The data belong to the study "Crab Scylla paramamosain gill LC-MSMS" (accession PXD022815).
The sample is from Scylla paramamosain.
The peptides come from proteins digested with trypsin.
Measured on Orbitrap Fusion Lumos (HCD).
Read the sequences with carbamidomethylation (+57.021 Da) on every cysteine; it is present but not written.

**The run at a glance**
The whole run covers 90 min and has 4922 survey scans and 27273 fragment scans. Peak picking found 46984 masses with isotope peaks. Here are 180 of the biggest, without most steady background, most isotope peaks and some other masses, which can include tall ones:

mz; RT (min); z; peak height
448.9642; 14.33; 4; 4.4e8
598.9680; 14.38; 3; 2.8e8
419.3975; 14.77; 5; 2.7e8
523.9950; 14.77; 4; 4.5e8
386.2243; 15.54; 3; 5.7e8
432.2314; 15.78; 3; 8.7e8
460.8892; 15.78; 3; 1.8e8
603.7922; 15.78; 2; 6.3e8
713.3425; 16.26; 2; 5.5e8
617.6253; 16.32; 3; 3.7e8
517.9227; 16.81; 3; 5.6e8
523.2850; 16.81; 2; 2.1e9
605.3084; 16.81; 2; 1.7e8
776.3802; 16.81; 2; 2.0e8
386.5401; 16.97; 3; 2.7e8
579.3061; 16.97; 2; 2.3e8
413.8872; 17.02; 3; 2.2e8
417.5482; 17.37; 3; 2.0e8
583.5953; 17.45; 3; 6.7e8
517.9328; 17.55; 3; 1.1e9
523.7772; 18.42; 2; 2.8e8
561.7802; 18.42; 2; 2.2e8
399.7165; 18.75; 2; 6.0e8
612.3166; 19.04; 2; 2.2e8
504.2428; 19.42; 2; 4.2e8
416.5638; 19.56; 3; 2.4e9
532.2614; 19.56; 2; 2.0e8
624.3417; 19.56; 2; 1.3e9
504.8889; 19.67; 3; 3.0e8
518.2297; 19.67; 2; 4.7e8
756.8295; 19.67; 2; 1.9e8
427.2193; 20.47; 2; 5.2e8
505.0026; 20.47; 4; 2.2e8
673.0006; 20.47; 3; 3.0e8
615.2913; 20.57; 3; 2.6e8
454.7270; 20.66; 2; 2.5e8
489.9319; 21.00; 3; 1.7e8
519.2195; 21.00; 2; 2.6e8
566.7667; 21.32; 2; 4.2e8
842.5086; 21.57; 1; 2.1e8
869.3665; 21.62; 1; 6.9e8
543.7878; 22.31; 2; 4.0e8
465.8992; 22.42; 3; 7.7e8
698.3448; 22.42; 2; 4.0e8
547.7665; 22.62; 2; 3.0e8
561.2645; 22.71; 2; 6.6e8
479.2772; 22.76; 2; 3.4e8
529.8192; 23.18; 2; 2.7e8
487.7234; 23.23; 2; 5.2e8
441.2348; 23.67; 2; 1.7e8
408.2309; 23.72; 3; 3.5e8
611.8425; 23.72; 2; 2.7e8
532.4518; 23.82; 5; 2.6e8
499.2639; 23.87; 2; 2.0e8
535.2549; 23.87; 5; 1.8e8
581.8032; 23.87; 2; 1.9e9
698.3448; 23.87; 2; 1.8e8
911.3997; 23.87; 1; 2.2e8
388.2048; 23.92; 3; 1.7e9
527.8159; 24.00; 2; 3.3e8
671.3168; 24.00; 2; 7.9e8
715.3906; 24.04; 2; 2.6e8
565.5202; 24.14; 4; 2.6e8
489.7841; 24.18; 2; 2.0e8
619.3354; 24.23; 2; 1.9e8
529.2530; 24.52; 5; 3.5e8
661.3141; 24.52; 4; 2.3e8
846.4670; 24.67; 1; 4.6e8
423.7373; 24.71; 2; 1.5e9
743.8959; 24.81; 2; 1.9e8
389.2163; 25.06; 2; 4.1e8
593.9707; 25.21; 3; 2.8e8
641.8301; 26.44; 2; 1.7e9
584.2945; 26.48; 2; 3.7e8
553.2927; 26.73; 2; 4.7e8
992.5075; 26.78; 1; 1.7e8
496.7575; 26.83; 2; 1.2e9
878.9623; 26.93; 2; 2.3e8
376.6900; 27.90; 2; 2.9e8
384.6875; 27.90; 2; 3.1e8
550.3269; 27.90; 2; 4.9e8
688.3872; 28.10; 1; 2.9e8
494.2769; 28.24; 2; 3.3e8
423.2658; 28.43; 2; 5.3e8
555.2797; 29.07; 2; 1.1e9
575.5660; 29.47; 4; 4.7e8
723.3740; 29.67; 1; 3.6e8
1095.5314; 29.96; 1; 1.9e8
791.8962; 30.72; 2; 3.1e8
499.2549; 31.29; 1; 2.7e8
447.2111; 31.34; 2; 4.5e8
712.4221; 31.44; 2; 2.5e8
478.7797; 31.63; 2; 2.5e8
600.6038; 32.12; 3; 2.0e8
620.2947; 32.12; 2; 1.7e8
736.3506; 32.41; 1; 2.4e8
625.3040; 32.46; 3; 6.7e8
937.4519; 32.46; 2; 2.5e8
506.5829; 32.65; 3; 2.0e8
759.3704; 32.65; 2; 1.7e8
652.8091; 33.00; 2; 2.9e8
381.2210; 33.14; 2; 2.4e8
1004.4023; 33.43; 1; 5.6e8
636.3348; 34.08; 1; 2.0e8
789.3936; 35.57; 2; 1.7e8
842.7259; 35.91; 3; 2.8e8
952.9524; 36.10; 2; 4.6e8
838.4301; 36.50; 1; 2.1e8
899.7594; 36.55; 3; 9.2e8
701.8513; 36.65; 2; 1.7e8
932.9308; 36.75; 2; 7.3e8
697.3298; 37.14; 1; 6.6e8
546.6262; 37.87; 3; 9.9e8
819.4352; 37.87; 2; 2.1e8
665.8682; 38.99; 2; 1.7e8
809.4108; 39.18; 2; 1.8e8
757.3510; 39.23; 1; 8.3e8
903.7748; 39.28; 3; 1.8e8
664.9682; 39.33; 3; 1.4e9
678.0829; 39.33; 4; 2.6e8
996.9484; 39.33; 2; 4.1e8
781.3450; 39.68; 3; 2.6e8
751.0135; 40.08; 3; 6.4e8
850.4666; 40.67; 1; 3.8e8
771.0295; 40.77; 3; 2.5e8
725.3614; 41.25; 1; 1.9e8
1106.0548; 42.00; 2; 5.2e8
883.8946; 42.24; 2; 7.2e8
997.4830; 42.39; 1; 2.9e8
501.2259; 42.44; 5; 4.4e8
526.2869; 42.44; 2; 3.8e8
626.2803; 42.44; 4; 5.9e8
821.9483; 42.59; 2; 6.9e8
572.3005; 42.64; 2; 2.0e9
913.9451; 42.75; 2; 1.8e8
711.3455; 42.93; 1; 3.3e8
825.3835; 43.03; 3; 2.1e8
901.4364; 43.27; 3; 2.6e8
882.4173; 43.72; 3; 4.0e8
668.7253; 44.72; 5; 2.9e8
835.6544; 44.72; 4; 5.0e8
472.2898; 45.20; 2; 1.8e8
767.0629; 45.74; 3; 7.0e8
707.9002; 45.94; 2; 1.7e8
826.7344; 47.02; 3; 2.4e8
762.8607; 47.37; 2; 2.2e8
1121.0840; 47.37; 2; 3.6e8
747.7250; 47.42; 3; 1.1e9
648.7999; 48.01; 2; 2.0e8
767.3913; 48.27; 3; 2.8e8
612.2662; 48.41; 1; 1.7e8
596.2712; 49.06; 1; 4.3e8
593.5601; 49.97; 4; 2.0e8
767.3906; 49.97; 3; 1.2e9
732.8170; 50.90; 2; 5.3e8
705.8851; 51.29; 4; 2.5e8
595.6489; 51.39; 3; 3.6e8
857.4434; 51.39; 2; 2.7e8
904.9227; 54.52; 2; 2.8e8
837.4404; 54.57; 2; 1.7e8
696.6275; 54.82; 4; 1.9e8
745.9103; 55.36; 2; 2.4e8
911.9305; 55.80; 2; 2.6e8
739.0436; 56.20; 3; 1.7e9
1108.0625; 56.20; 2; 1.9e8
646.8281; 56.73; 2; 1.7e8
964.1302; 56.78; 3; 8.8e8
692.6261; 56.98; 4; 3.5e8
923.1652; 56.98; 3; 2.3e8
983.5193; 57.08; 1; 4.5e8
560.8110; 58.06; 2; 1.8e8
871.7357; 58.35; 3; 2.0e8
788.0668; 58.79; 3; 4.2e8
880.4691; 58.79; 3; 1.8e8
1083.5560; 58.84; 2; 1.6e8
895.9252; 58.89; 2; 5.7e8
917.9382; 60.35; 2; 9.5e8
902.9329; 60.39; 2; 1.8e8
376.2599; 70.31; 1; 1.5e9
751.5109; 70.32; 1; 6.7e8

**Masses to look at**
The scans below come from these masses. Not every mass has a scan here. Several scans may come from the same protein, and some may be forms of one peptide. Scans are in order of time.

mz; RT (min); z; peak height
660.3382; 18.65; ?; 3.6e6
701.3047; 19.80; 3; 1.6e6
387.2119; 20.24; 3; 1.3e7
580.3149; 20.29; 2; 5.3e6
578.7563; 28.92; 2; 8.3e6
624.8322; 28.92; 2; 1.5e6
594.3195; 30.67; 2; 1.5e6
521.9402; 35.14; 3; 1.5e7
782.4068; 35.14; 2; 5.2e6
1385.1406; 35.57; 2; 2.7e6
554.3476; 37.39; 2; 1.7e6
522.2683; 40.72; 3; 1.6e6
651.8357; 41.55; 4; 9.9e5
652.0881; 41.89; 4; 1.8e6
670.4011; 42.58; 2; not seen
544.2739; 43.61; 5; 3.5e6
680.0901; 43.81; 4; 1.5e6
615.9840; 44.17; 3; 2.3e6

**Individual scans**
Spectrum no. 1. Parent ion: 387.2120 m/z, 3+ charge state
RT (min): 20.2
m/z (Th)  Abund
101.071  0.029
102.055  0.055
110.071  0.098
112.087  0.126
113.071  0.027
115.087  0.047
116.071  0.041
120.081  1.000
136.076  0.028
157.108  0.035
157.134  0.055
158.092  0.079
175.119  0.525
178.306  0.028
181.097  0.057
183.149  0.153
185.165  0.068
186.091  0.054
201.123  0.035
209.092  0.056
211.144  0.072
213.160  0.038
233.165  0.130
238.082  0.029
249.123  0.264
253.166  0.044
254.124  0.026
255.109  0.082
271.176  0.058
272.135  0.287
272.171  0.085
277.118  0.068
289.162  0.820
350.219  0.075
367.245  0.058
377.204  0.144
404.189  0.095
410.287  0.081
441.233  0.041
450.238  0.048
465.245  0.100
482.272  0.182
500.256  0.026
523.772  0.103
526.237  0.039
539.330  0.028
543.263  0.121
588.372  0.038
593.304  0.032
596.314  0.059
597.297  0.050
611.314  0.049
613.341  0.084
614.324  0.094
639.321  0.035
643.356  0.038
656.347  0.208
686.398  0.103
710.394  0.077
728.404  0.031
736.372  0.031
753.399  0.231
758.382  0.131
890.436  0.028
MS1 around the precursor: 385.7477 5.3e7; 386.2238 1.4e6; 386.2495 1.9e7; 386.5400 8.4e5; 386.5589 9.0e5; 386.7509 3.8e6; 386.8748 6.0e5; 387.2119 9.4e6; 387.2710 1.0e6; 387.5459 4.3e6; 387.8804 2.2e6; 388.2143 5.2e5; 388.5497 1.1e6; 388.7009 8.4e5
Fragment assignments:
102.055	Imm-E
112.087	Imm-R-NH3
120.081	Imm-F
157.108	y1-H2O
158.092	y1-NH3
175.119	y1
183.149	int(PL-CO)
211.144	int(PL)
233.165	a2
249.123	int(FE-CO)
272.135	y2-NH3
277.118	int(FE)
289.162	y2
367.245	int(PLR)
377.204	y6-NH3^2
404.189	y3
441.233	y7-H2O^2
450.238	y7^2
482.272	int(PLRD)
523.772	y8^2
543.263	y4-NH3
596.314	int(PLRDN)
656.347	y5-NH3
753.399	y6-NH3
ID: IFEPLRDNR
Confidence: 99%
Not ruled out: -
From: Cryptocyanin (O3P69_017402, A0AAW0SBN5)

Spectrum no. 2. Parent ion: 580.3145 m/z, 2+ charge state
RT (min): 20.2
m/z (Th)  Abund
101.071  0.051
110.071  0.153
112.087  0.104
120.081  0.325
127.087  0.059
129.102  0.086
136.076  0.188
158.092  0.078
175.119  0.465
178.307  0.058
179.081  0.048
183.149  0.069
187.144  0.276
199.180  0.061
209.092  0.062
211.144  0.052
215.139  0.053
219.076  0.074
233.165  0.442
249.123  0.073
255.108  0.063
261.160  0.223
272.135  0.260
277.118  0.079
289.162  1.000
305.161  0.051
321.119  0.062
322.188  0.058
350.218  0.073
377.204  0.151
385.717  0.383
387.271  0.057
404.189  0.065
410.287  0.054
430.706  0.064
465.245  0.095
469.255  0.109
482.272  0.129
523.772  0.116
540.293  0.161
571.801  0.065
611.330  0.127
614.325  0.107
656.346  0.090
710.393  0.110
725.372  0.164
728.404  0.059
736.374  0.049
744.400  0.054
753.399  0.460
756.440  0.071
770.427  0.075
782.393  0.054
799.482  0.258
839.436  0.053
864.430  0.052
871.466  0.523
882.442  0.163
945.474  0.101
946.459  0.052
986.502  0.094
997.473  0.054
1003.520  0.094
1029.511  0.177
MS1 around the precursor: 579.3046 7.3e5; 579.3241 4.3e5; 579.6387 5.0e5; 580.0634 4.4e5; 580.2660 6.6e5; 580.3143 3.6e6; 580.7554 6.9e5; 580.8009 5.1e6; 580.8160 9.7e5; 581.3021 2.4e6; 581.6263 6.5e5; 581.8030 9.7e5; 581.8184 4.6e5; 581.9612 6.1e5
Same neutral mass as scan 1, in a different charge state and at about the same time. Recurring here: that scan's y1, y2, y3 and y8^2.
Fragment assignments:
112.087	Imm-R-NH3
120.081	Imm-F
158.092	y1-NH3
175.119	y1
183.149	int(PL-CO)
211.144	int(PL)
233.165	a2
249.123	int(FE-CO)
261.160	b2
272.135	y2-NH3
277.118	int(FE)
289.162	y2
377.204	y6-NH3^2
385.717	y6^2
404.189	y3
482.272	int(PLRD)
523.772	y8^2
571.801	parent-NH3^2
656.346	y5-NH3
753.399	y6-NH3
756.440	b6
770.427	y6
871.466	b7
882.442	y7-NH3
1029.511	y8-NH3
ID: IFEPLRDNR
Confidence: 99%
Not ruled out: -
From: Cryptocyanin (O3P69_017402, A0AAW0SBN5)

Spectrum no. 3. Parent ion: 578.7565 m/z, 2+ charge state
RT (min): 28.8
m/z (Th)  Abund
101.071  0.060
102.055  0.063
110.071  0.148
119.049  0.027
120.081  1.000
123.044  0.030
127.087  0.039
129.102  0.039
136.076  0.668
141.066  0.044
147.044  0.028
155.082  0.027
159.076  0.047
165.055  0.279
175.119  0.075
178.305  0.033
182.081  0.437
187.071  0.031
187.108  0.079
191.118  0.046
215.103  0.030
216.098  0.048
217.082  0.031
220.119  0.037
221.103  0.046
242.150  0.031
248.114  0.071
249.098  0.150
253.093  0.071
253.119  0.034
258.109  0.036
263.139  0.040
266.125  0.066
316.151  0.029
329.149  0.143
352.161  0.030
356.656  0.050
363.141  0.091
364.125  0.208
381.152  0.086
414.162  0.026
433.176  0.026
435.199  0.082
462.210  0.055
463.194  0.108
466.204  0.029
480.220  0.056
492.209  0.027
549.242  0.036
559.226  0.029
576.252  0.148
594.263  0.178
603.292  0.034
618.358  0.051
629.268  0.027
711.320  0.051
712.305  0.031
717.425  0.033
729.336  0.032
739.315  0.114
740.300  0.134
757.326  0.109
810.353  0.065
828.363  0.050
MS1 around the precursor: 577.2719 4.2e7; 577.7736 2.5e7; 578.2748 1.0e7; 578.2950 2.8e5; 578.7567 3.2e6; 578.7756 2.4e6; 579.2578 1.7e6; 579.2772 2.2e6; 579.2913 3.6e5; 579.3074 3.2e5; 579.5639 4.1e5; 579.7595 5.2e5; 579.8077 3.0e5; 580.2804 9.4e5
Fragment assignments:
101.071	a1
110.071	Imm-H
120.081	Imm-F
136.076	Imm-Y
182.081	y1
187.108	int(DV-CO)
215.103	int(DV)
248.114	b2-H2O
249.098	b2-NH3
253.093	int(HD)
266.125	b2
329.149	y2
352.161	int(HDV)
363.141	b3-H2O
364.125	b3-NH3
381.152	b3
462.210	b4-H2O
463.194	b4-NH3
466.204	int(HDVN)
480.220	b4
492.209	int(DVNY)
576.252	b5-H2O
594.263	b5
729.336	a6
739.315	b6-H2O
740.300	b6-NH3
757.326	b6
810.353	b7-H2O
828.363	b7
ID: QHDVNYAFY
Confidence: 99%
Not ruled out: -
From: Cryptocyanin (O3P69_017402, A0AAW0SBN5)

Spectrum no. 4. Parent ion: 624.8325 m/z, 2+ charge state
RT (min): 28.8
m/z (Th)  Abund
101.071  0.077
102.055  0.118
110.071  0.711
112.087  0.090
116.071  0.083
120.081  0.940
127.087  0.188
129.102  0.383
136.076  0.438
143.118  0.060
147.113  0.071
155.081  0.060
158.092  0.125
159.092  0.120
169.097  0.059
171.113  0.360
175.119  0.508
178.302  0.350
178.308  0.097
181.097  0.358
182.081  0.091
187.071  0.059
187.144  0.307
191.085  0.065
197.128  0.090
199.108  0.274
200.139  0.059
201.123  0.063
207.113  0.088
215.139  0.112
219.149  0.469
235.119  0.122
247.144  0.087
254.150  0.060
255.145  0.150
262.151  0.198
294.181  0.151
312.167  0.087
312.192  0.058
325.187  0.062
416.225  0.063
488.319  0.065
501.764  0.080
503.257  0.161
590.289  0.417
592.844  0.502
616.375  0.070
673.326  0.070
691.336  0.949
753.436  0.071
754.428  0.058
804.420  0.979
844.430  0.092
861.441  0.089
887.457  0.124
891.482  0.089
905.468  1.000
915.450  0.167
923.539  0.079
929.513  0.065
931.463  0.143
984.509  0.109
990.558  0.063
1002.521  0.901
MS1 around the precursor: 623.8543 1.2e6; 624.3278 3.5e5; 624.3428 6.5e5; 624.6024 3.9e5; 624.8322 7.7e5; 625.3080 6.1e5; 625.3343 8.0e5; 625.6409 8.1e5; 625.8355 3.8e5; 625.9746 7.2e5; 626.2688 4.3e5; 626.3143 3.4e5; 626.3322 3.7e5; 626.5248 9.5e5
Fragment assignments:
112.087	Imm-R-NH3
120.081	Imm-F
127.087	int(GP-CO)
155.081	int(GP)
158.092	y1-NH3
171.113	int(PT-CO)
175.119	y1
181.097	int(PT-H2O)
187.144	int(TL-CO)
197.128	int(TL-H2O)
199.108	int(PT)
215.139	int(TL)
219.149	a2
247.144	b2
255.145	y2-NH3
294.181	int(PTL-H2O)
312.167	y3-NH3
312.192	int(PTL)
416.225	y4
501.764	y10^2
503.257	y5
590.289	y6
673.326	y7-H2O
691.336	y7
804.420	y8
887.457	y9-H2O
905.468	y9
984.509	y10-H2O
1002.521	y10
ID: VFPTLTSSSGPR
Confidence: 99%
Not ruled out: -
From: phospholipase D (O3P69_012226, A0AAW0TD05)

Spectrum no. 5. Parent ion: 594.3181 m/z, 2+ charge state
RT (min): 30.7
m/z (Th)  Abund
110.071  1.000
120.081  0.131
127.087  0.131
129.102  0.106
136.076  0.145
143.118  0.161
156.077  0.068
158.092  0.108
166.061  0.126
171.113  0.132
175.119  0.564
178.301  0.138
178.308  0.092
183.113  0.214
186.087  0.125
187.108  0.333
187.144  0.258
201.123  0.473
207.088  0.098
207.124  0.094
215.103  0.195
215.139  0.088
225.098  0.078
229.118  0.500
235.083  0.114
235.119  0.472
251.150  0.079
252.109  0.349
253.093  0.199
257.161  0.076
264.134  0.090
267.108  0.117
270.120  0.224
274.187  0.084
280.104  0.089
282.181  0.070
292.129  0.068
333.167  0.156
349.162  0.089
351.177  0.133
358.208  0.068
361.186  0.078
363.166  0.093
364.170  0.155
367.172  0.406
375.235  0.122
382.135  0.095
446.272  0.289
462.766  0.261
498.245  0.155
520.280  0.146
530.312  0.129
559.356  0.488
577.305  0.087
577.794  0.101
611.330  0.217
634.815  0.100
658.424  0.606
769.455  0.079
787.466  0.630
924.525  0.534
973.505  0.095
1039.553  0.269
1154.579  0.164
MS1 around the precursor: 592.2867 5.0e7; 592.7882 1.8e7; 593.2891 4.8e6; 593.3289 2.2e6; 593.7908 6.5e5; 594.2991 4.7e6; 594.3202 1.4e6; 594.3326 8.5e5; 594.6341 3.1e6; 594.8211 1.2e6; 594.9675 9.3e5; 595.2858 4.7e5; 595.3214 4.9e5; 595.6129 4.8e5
Fragment assignments:
110.071	Imm-H
120.081	Imm-F
235.083	b2-NH3
252.109	b2
253.093	y2-NH3
270.120	y2
333.167	b3-H2O
349.162	y3-H2O
351.177	b3
361.186	int(NVF)
367.172	y3
498.245	b4
577.305	y5
611.330	b5
ID: HNVFIPIPHN
Confidence: 99%
Not ruled out: -
From: Cryptocyanin (O3P69_017402, A0AAW0SBN5)

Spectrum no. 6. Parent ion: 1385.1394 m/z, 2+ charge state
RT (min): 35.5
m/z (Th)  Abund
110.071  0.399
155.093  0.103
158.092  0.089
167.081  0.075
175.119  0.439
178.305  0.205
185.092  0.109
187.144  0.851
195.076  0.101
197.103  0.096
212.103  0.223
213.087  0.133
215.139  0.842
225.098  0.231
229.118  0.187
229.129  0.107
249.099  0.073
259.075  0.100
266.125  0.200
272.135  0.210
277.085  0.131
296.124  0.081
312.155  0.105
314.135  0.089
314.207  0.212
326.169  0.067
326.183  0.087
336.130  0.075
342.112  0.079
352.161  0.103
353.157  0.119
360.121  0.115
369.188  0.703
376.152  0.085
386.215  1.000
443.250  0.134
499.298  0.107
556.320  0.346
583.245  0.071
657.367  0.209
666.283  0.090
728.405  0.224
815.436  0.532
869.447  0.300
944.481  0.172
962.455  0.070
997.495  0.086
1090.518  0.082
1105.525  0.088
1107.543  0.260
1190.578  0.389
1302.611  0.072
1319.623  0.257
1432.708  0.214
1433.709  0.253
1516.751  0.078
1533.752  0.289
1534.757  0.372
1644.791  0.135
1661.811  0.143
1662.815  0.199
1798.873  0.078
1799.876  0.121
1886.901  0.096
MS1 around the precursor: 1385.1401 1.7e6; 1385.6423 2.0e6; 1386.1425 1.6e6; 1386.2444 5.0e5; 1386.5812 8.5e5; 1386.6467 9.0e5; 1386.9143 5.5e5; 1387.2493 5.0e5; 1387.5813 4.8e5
Fragment assignments:
110.071	Imm-H
158.092	y1-NH3
175.119	y1
187.144	a2
197.103	int(SH-CO)
212.103	int(PN)
215.139	b2
225.098	int(SH)
229.118	int(VE)
259.075	int(EM(ox)-H2O)
266.125	int(HQ)
272.135	y2-NH3
277.085	int(EM(ox))
314.207	b3
353.157	int(SHQ)
369.188	y3-NH3
376.152	int(VEM(ox))
386.215	y3
443.250	b4
499.298	y4
556.320	y5
657.367	y6
728.405	y7
815.436	y8
944.481	y9
1107.543	y10
1190.578	y11-CH4SO
1319.623	y12-CH4SO
1432.708	y13-CH4SO
1433.709	y13-CH4SO+i
1533.752	y14-CH4SO
1534.757	y14-CH4SO+i
1661.811	y15-CH4SO
1662.815	y15-CH4SO+i
1798.873	y16-CH4SO
1799.876	y16-CH4SO+i
ID: TLVEM(ox)TESHQTLEM(ox)YESATGIPNR
Confidence: 99%
Not ruled out: -
From: Cryptocyanin (O3P69_017402, A0AAW0SBN5)

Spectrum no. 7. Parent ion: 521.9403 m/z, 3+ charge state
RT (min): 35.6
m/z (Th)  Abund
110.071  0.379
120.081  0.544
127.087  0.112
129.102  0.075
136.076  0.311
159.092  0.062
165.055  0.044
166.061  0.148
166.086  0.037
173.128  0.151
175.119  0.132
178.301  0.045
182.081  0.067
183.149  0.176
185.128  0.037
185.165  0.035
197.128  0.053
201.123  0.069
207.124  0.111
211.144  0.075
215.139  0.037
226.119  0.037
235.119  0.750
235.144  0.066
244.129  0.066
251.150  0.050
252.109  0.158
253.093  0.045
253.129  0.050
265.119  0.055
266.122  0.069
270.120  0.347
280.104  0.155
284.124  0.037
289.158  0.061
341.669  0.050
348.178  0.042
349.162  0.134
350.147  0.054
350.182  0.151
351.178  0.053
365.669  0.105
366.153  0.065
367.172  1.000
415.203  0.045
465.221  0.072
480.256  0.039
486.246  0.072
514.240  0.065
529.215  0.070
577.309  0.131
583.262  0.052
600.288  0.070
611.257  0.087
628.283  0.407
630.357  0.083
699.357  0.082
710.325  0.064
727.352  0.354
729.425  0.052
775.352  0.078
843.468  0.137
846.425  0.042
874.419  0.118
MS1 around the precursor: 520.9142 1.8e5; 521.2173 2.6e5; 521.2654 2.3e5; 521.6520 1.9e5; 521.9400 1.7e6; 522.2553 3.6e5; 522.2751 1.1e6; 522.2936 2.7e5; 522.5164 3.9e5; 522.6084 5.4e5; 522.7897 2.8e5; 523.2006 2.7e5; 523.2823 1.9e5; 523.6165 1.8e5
Relative to scan 5, the neutral mass is about 376.18 Da heavier. The peaks in common include that scan's y2, y3 and y5. Moved by the same mass: that scan's b2 to 628.283 (b5 here), b3 to 727.352 (b6 here), b4 to 874.419 (b7 here).
Fragment assignments:
110.071	Imm-H
120.081	Imm-F
136.076	Imm-Y
183.149	int(IP-CO)
207.124	int(PH-CO)
211.144	int(IP)
235.119	int(PH)
235.144	a2
252.109	y2-H2O
253.093	y2-NH3
270.120	y2
289.158	y5^2
349.162	y3-H2O
350.147	y3-NH3
351.178	int(HNV)
366.153	int(NHN)
367.172	y3
465.221	int(NHNV)
480.256	y4
486.246	a4
514.240	b4
529.215	int(YNHN)
577.309	y5
600.288	a5
611.257	b5-NH3
628.283	b5
699.357	a6
710.325	b6-NH3
727.352	b6
846.425	a7
874.419	b7
ID: VYNHNVFIPIPHN
Confidence: 99%
Not ruled out: -
From: Cryptocyanin (O3P69_017402, A0AAW0SBN5)

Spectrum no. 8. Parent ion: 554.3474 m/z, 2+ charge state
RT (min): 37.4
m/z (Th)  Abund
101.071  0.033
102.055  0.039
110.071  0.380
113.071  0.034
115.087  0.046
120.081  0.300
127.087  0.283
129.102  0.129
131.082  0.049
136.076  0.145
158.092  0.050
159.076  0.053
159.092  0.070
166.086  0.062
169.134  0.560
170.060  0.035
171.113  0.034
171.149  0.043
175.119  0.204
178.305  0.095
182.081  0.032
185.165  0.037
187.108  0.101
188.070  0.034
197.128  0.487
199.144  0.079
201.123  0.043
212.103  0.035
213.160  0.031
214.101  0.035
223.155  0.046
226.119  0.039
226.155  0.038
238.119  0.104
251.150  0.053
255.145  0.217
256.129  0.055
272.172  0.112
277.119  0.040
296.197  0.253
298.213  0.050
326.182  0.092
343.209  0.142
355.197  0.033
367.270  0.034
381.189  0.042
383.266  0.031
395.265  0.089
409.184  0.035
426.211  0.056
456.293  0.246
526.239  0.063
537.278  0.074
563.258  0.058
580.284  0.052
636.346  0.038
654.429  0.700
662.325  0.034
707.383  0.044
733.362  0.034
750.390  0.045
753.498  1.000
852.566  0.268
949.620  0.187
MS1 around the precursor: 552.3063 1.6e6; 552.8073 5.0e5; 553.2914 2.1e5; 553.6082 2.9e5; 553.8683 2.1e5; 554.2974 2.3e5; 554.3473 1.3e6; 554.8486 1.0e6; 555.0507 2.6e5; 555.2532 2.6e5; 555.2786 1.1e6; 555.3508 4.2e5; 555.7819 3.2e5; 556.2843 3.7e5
Fragment assignments:
131.082	a2
158.092	y1-NH3
159.076	b2
169.134	int(PV-CO)
171.149	int(VV-CO)
175.119	y1
185.165	int(VL-CO)
197.128	int(PV)
199.144	int(VV)
213.160	int(VL)
238.119	b3-H2O
255.145	y2-NH3
256.129	b3
272.172	y2
296.197	int(PVV)
298.213	int(VVV)
326.182	y3-NH3
343.209	y3
355.197	b4
383.266	int(VVLA)
395.265	int(PVVV)
456.293	y4
654.429	y6
753.498	y7
852.566	y8
949.620	y9
ID: GTPVVVVLAPR
Confidence: 99%
Not ruled out: -
From: phospholipase D (O3P69_012226, A0AAW0TD05)

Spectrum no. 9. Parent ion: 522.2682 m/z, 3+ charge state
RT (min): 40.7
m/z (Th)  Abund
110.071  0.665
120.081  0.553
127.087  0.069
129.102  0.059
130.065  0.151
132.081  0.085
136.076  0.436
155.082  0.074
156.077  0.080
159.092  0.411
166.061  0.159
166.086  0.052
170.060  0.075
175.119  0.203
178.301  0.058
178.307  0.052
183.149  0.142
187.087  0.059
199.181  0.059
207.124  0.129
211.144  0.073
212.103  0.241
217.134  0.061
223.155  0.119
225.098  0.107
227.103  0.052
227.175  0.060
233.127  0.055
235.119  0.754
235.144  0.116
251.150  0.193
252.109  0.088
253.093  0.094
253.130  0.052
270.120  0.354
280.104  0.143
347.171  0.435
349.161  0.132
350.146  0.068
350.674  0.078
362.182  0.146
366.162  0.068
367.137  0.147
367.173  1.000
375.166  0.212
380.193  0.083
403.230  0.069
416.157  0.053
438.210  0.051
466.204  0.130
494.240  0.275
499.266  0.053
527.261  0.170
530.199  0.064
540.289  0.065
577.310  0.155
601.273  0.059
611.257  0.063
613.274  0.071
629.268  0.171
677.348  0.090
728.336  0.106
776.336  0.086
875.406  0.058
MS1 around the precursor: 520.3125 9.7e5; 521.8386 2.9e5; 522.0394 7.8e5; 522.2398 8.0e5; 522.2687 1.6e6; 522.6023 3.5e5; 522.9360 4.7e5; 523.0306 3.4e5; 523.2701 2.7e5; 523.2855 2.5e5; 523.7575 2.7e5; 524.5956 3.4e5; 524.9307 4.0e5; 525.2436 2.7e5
Against scan 7, this peptide measures about 0.98 Da heavier. Shared peaks include that scan's y2, y3 and y5. Shifted by that mass: scan 7's b5 to 629.268, b6 to 728.336, b7 to 875.406.
Fragment assignments:
110.071	Imm-H
120.081	Imm-F
136.076	Imm-Y
235.144	a2
252.109	y2-H2O
253.093	y2-NH3
270.120	y2
349.161	y3-H2O
350.146	y3-NH3
367.137	int(NHN(deam))
367.173	y3
438.210	b7^2
466.204	int(NHN(deam)V)
530.199	int(YNHN(deam))
577.310	y5
601.273	a5
611.257	b5-H2O
629.268	b5
728.336	b6
875.406	b7
ID: VYNHN(deam)VFIPIPHN
Confidence: 70%
Not ruled out: VYN(deam)HNVFIPIPHN, 30%
From: Cryptocyanin (O3P69_017402, A0AAW0SBN5)

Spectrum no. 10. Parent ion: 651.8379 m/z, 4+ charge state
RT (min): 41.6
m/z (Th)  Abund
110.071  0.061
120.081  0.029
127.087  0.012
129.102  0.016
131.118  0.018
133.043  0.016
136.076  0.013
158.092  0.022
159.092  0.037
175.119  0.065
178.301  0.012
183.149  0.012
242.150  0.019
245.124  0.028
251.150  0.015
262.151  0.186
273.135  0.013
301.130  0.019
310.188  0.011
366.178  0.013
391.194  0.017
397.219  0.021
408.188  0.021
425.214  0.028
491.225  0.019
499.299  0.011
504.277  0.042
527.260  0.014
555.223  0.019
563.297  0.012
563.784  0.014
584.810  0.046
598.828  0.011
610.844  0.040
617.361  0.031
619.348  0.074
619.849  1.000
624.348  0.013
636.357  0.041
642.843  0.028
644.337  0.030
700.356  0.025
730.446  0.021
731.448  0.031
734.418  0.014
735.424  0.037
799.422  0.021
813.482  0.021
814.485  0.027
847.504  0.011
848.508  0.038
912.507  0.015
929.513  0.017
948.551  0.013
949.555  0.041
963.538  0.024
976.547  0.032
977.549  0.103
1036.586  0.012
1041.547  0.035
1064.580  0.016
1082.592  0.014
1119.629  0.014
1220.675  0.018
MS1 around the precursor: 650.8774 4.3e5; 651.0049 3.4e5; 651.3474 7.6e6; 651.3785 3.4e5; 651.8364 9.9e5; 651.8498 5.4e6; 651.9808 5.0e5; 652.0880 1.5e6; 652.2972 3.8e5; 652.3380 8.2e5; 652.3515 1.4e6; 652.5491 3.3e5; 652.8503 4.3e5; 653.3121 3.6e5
Fragment assignments:
110.071	Imm-H
133.043	Imm-C(cam)
158.092	y1-NH3
175.119	y1
242.150	b2
499.299	y4-CH4SO
563.297	y4
610.844	y11-CH4SO^2
636.357	y5-CH4SO
642.843	y11^2
700.356	y5
735.424	y6-CH4SO
799.422	y6
848.508	y7-CH4SO
912.507	y7
963.538	y8-CH4SO
1119.629	y10-CH4SO
1220.675	y11-CH4SO
ID: LQVEHPITECITGVDLVHQM(ox)IR
Confidence: 90%
Not ruled out: -
From: propionyl-CoA carboxylase (O3P69_008221, A0AAW0T1V5)

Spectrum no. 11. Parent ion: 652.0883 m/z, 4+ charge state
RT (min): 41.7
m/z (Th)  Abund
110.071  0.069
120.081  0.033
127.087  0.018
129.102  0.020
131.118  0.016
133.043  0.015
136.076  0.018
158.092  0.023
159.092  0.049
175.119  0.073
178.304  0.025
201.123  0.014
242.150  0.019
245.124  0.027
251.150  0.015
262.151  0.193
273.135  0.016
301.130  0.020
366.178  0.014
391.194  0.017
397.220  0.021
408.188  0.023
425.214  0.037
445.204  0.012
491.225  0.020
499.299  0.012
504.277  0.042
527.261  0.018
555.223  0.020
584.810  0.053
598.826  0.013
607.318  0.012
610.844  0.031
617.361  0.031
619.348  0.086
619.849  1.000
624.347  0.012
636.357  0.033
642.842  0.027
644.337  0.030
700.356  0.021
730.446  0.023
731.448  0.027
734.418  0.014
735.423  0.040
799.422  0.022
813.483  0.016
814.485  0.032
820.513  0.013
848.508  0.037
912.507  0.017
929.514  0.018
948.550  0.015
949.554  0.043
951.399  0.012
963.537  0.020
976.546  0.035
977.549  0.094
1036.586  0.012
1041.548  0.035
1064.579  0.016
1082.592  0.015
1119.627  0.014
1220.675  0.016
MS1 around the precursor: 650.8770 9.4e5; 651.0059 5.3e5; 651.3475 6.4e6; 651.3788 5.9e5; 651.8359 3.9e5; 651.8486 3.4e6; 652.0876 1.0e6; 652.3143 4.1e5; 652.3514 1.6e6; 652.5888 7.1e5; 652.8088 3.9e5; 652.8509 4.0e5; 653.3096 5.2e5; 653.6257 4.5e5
Fragment assignments:
110.071	Imm-H
133.043	Imm-C(cam)
158.092	y1-NH3
175.119	y1
242.150	b2
499.299	y4-CH4SO
607.318	b5
610.844	y11-CH4SO^2
636.357	y5-CH4SO
642.842	y11^2
700.356	y5
735.423	y6-CH4SO
799.422	y6
848.508	y7-CH4SO
912.507	y7
963.537	y8-CH4SO
1119.627	y10-CH4SO
1220.675	y11-CH4SO
ID: LQVEHPITECITGVDLVHQM(ox)IR isolated at M+1
Confidence: 90%
Not ruled out: -
From: propionyl-CoA carboxylase (O3P69_008221, A0AAW0T1V5)

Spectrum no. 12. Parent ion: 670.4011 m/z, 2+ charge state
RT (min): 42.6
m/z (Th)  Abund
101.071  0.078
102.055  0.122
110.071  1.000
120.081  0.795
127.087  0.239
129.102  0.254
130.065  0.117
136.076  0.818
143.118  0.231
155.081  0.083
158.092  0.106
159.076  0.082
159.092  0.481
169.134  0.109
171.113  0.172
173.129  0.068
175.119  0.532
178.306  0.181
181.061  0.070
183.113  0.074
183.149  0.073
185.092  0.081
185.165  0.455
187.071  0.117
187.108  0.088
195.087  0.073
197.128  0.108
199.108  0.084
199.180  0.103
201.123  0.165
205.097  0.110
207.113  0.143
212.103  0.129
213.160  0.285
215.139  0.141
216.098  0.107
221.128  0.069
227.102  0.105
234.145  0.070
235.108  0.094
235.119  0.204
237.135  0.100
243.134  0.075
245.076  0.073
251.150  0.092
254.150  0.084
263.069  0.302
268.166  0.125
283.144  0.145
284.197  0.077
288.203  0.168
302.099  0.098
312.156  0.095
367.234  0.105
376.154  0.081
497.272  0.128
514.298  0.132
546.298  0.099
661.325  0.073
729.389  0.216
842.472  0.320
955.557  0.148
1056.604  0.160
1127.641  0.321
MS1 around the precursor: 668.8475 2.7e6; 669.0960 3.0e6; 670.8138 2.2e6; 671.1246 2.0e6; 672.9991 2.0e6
Fragment assignments:
102.055	Imm-E
158.092	y1-NH3
175.119	y1
185.165	a2
213.160	b2
284.197	b3
288.203	y2
367.234	b4-H2O
497.272	y4-NH3
514.298	y4
729.389	y6
842.472	y7
955.557	y8
1056.604	y9
1127.641	y10
ID: IVATILTNPELR
Confidence: 99%
Not ruled out: -
From: Aspartate aminotransferase (O3P69_007317, A0AAW0V3Y0)

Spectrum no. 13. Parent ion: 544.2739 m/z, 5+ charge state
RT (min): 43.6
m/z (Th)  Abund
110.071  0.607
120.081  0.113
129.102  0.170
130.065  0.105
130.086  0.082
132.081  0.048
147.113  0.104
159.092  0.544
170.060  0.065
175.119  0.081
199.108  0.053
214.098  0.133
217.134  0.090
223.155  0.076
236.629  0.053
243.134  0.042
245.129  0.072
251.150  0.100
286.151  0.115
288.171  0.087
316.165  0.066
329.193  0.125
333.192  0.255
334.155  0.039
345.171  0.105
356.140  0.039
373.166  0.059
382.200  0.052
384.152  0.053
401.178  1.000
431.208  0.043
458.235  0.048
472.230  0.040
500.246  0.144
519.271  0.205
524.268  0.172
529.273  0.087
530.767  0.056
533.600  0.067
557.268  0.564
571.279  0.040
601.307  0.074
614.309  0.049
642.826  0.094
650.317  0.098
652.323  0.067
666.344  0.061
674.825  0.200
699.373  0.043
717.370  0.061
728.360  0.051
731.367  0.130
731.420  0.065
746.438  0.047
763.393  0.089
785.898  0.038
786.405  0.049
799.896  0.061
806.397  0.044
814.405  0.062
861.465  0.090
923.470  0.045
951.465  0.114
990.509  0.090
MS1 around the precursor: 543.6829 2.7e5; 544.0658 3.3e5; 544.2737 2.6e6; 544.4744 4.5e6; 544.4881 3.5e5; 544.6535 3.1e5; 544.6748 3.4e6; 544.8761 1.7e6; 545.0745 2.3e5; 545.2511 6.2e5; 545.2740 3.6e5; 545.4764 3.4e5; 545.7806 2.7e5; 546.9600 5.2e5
Fragment assignments:
110.071	Imm-H
120.081	Imm-F
129.102	y1-H2O
130.086	y1-NH3
147.113	y1
159.092	Imm-W
217.134	int(PF-CO)
223.155	int(HL-CO)
243.134	int(LE)
245.129	int(PF)
251.150	int(HL)
286.151	b2
316.165	y2-NH3
333.192	y2
334.155	int(FW)
345.171	int(WW-CO)
373.166	int(WW)
382.200	y5^2
384.152	b3-NH3
401.178	b3
431.208	int(PFW)
500.246	b4
519.271	y3
529.273	a5
533.600	b14^3
557.268	b5
601.307	b11^2
614.309	b16^3
652.323	b17^3
666.344	y4
674.825	b12^2
731.367	b13^2
763.393	y5
786.405	a8
799.896	b14^2
814.405	b8
923.470	a9
951.465	b9
ID: REDVGVGTHHLM(ox)IHLENPFWWK
Confidence: 99%
Not ruled out: -
From: Cryptocyanin (O3P69_017402, A0AAW0SBN5)

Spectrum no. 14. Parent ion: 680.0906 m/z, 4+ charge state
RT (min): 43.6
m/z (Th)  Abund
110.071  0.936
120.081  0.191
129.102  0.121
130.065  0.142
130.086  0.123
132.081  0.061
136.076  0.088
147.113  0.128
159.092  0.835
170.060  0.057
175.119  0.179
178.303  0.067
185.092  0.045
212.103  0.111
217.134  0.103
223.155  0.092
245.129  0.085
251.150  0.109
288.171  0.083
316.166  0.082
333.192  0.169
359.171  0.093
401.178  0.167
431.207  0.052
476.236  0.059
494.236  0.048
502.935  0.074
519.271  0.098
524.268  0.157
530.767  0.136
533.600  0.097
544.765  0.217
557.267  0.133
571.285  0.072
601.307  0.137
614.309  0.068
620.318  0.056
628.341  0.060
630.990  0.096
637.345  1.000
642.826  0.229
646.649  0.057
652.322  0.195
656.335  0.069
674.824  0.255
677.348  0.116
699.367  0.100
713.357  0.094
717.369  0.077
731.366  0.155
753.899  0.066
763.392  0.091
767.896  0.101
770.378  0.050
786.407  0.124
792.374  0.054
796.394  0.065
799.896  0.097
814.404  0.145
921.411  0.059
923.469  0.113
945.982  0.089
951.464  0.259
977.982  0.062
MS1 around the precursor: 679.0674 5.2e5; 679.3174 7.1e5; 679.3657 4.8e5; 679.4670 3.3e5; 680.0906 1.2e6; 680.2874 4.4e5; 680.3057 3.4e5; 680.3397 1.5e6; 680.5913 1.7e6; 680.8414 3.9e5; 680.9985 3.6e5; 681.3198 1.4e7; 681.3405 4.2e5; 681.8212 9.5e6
Same neutral mass as scan 13, at another charge and at about the same time. The peaks in common include that scan's b14^2, b14^3, b16^3, b17^3, y1, y2, y3 and y5.
Fragment assignments:
110.071	Imm-H
120.081	Imm-F
129.102	y1-H2O
130.086	y1-NH3
147.113	y1
159.092	Imm-W
212.103	int(NP)
217.134	int(PF-CO)
223.155	int(HL-CO)
245.129	int(PF)
251.150	int(HL)
316.166	y2-NH3
333.192	y2
359.171	int(NPF)
401.178	b3
431.207	int(PFW)
476.236	b9^2
494.236	int(HLEN)
519.271	y3
533.600	b14^3
544.765	b10^2
557.267	b5
601.307	b11^2
614.309	b16^3
628.341	a6
652.322	b17^3
656.335	b6
674.824	b12^2
713.357	b7
731.366	b13^2
763.392	y5
786.407	a8
796.394	b8-H2O
799.896	b14^2
814.404	b8
923.469	a9
951.464	b9
977.982	b17^2
ID: REDVGVGTHHLM(ox)IHLENPFWWK
Confidence: 99%
Not ruled out: -
From: Cryptocyanin (O3P69_017402, A0AAW0SBN5)

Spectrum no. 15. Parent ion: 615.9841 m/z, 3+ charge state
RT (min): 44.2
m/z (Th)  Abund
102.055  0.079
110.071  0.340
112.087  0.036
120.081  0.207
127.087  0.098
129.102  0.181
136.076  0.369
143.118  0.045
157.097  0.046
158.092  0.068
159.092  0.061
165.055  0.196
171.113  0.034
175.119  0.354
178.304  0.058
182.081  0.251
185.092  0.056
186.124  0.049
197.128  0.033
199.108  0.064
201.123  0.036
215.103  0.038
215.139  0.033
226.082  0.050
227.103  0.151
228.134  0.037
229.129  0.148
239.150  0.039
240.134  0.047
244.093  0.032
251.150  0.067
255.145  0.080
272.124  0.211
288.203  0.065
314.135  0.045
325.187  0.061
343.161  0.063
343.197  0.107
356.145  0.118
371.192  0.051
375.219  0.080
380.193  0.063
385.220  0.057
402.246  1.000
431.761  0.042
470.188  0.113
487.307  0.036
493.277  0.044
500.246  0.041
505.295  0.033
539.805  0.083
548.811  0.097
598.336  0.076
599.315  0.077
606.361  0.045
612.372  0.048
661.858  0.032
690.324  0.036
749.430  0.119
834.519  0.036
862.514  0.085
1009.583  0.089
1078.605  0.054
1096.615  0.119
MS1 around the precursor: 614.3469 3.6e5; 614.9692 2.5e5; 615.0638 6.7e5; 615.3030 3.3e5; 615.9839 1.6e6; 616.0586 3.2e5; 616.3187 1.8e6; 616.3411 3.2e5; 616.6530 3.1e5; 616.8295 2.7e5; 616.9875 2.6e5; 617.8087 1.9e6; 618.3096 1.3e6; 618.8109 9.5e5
Fragment assignments: no ion series assigned
ID: no peptide assigned

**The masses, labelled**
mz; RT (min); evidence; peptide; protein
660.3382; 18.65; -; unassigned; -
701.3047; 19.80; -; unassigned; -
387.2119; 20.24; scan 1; IFEPLRDNR; Cryptocyanin (A0AAW0SBN5)
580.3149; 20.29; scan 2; IFEPLRDNR; Cryptocyanin (A0AAW0SBN5)
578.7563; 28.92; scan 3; QHDVNYAFY; Cryptocyanin (A0AAW0SBN5)
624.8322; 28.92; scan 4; VFPTLTSSSGPR; phospholipase D (A0AAW0TD05)
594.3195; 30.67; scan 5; HNVFIPIPHN; Cryptocyanin (A0AAW0SBN5)
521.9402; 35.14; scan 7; VYNHNVFIPIPHN; Cryptocyanin (A0AAW0SBN5)
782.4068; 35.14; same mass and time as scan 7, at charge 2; VYNHNVFIPIPHN; Cryptocyanin (A0AAW0SBN5)
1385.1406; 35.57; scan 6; TLVEM(ox)TESHQTLEM(ox)YESATGIPNR; Cryptocyanin (A0AAW0SBN5)
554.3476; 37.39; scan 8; GTPVVVVLAPR; phospholipase D (A0AAW0TD05)
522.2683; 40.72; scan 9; VYNHN(deam)VFIPIPHN (site uncertain); Cryptocyanin (A0AAW0SBN5)
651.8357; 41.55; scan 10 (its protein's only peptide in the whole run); LQVEHPITECITGVDLVHQM(ox)IR; propionyl-CoA carboxylase (A0AAW0T1V5) (rests on one peptide)
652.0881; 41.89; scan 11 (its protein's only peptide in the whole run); LQVEHPITECITGVDLVHQM(ox)IR isolated at M+1; propionyl-CoA carboxylase (A0AAW0T1V5) (rests on one peptide)
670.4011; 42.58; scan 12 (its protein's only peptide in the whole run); IVATILTNPELR; Aspartate aminotransferase (A0AAW0V3Y0) (rests on one peptide)
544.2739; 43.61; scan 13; REDVGVGTHHLM(ox)IHLENPFWWK; Cryptocyanin (A0AAW0SBN5)
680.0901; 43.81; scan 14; REDVGVGTHHLM(ox)IHLENPFWWK; Cryptocyanin (A0AAW0SBN5)
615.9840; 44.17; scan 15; unassigned; -

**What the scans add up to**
- Scans 1, 2, 3, 5, 6, 7, 9, 13 and 14: 6 peptides of Cryptocyanin (O3P69_017402, A0AAW0SBN5). These scans cover residues 14-22, 24-32, 189-210, 511-534 and 613-625 of its 625 residues.
- Scans 4 and 8: 2 peptides of phospholipase D (O3P69_012226, A0AAW0TD05). These scans cover residues 450-460 and 538-549 of its 945 residues.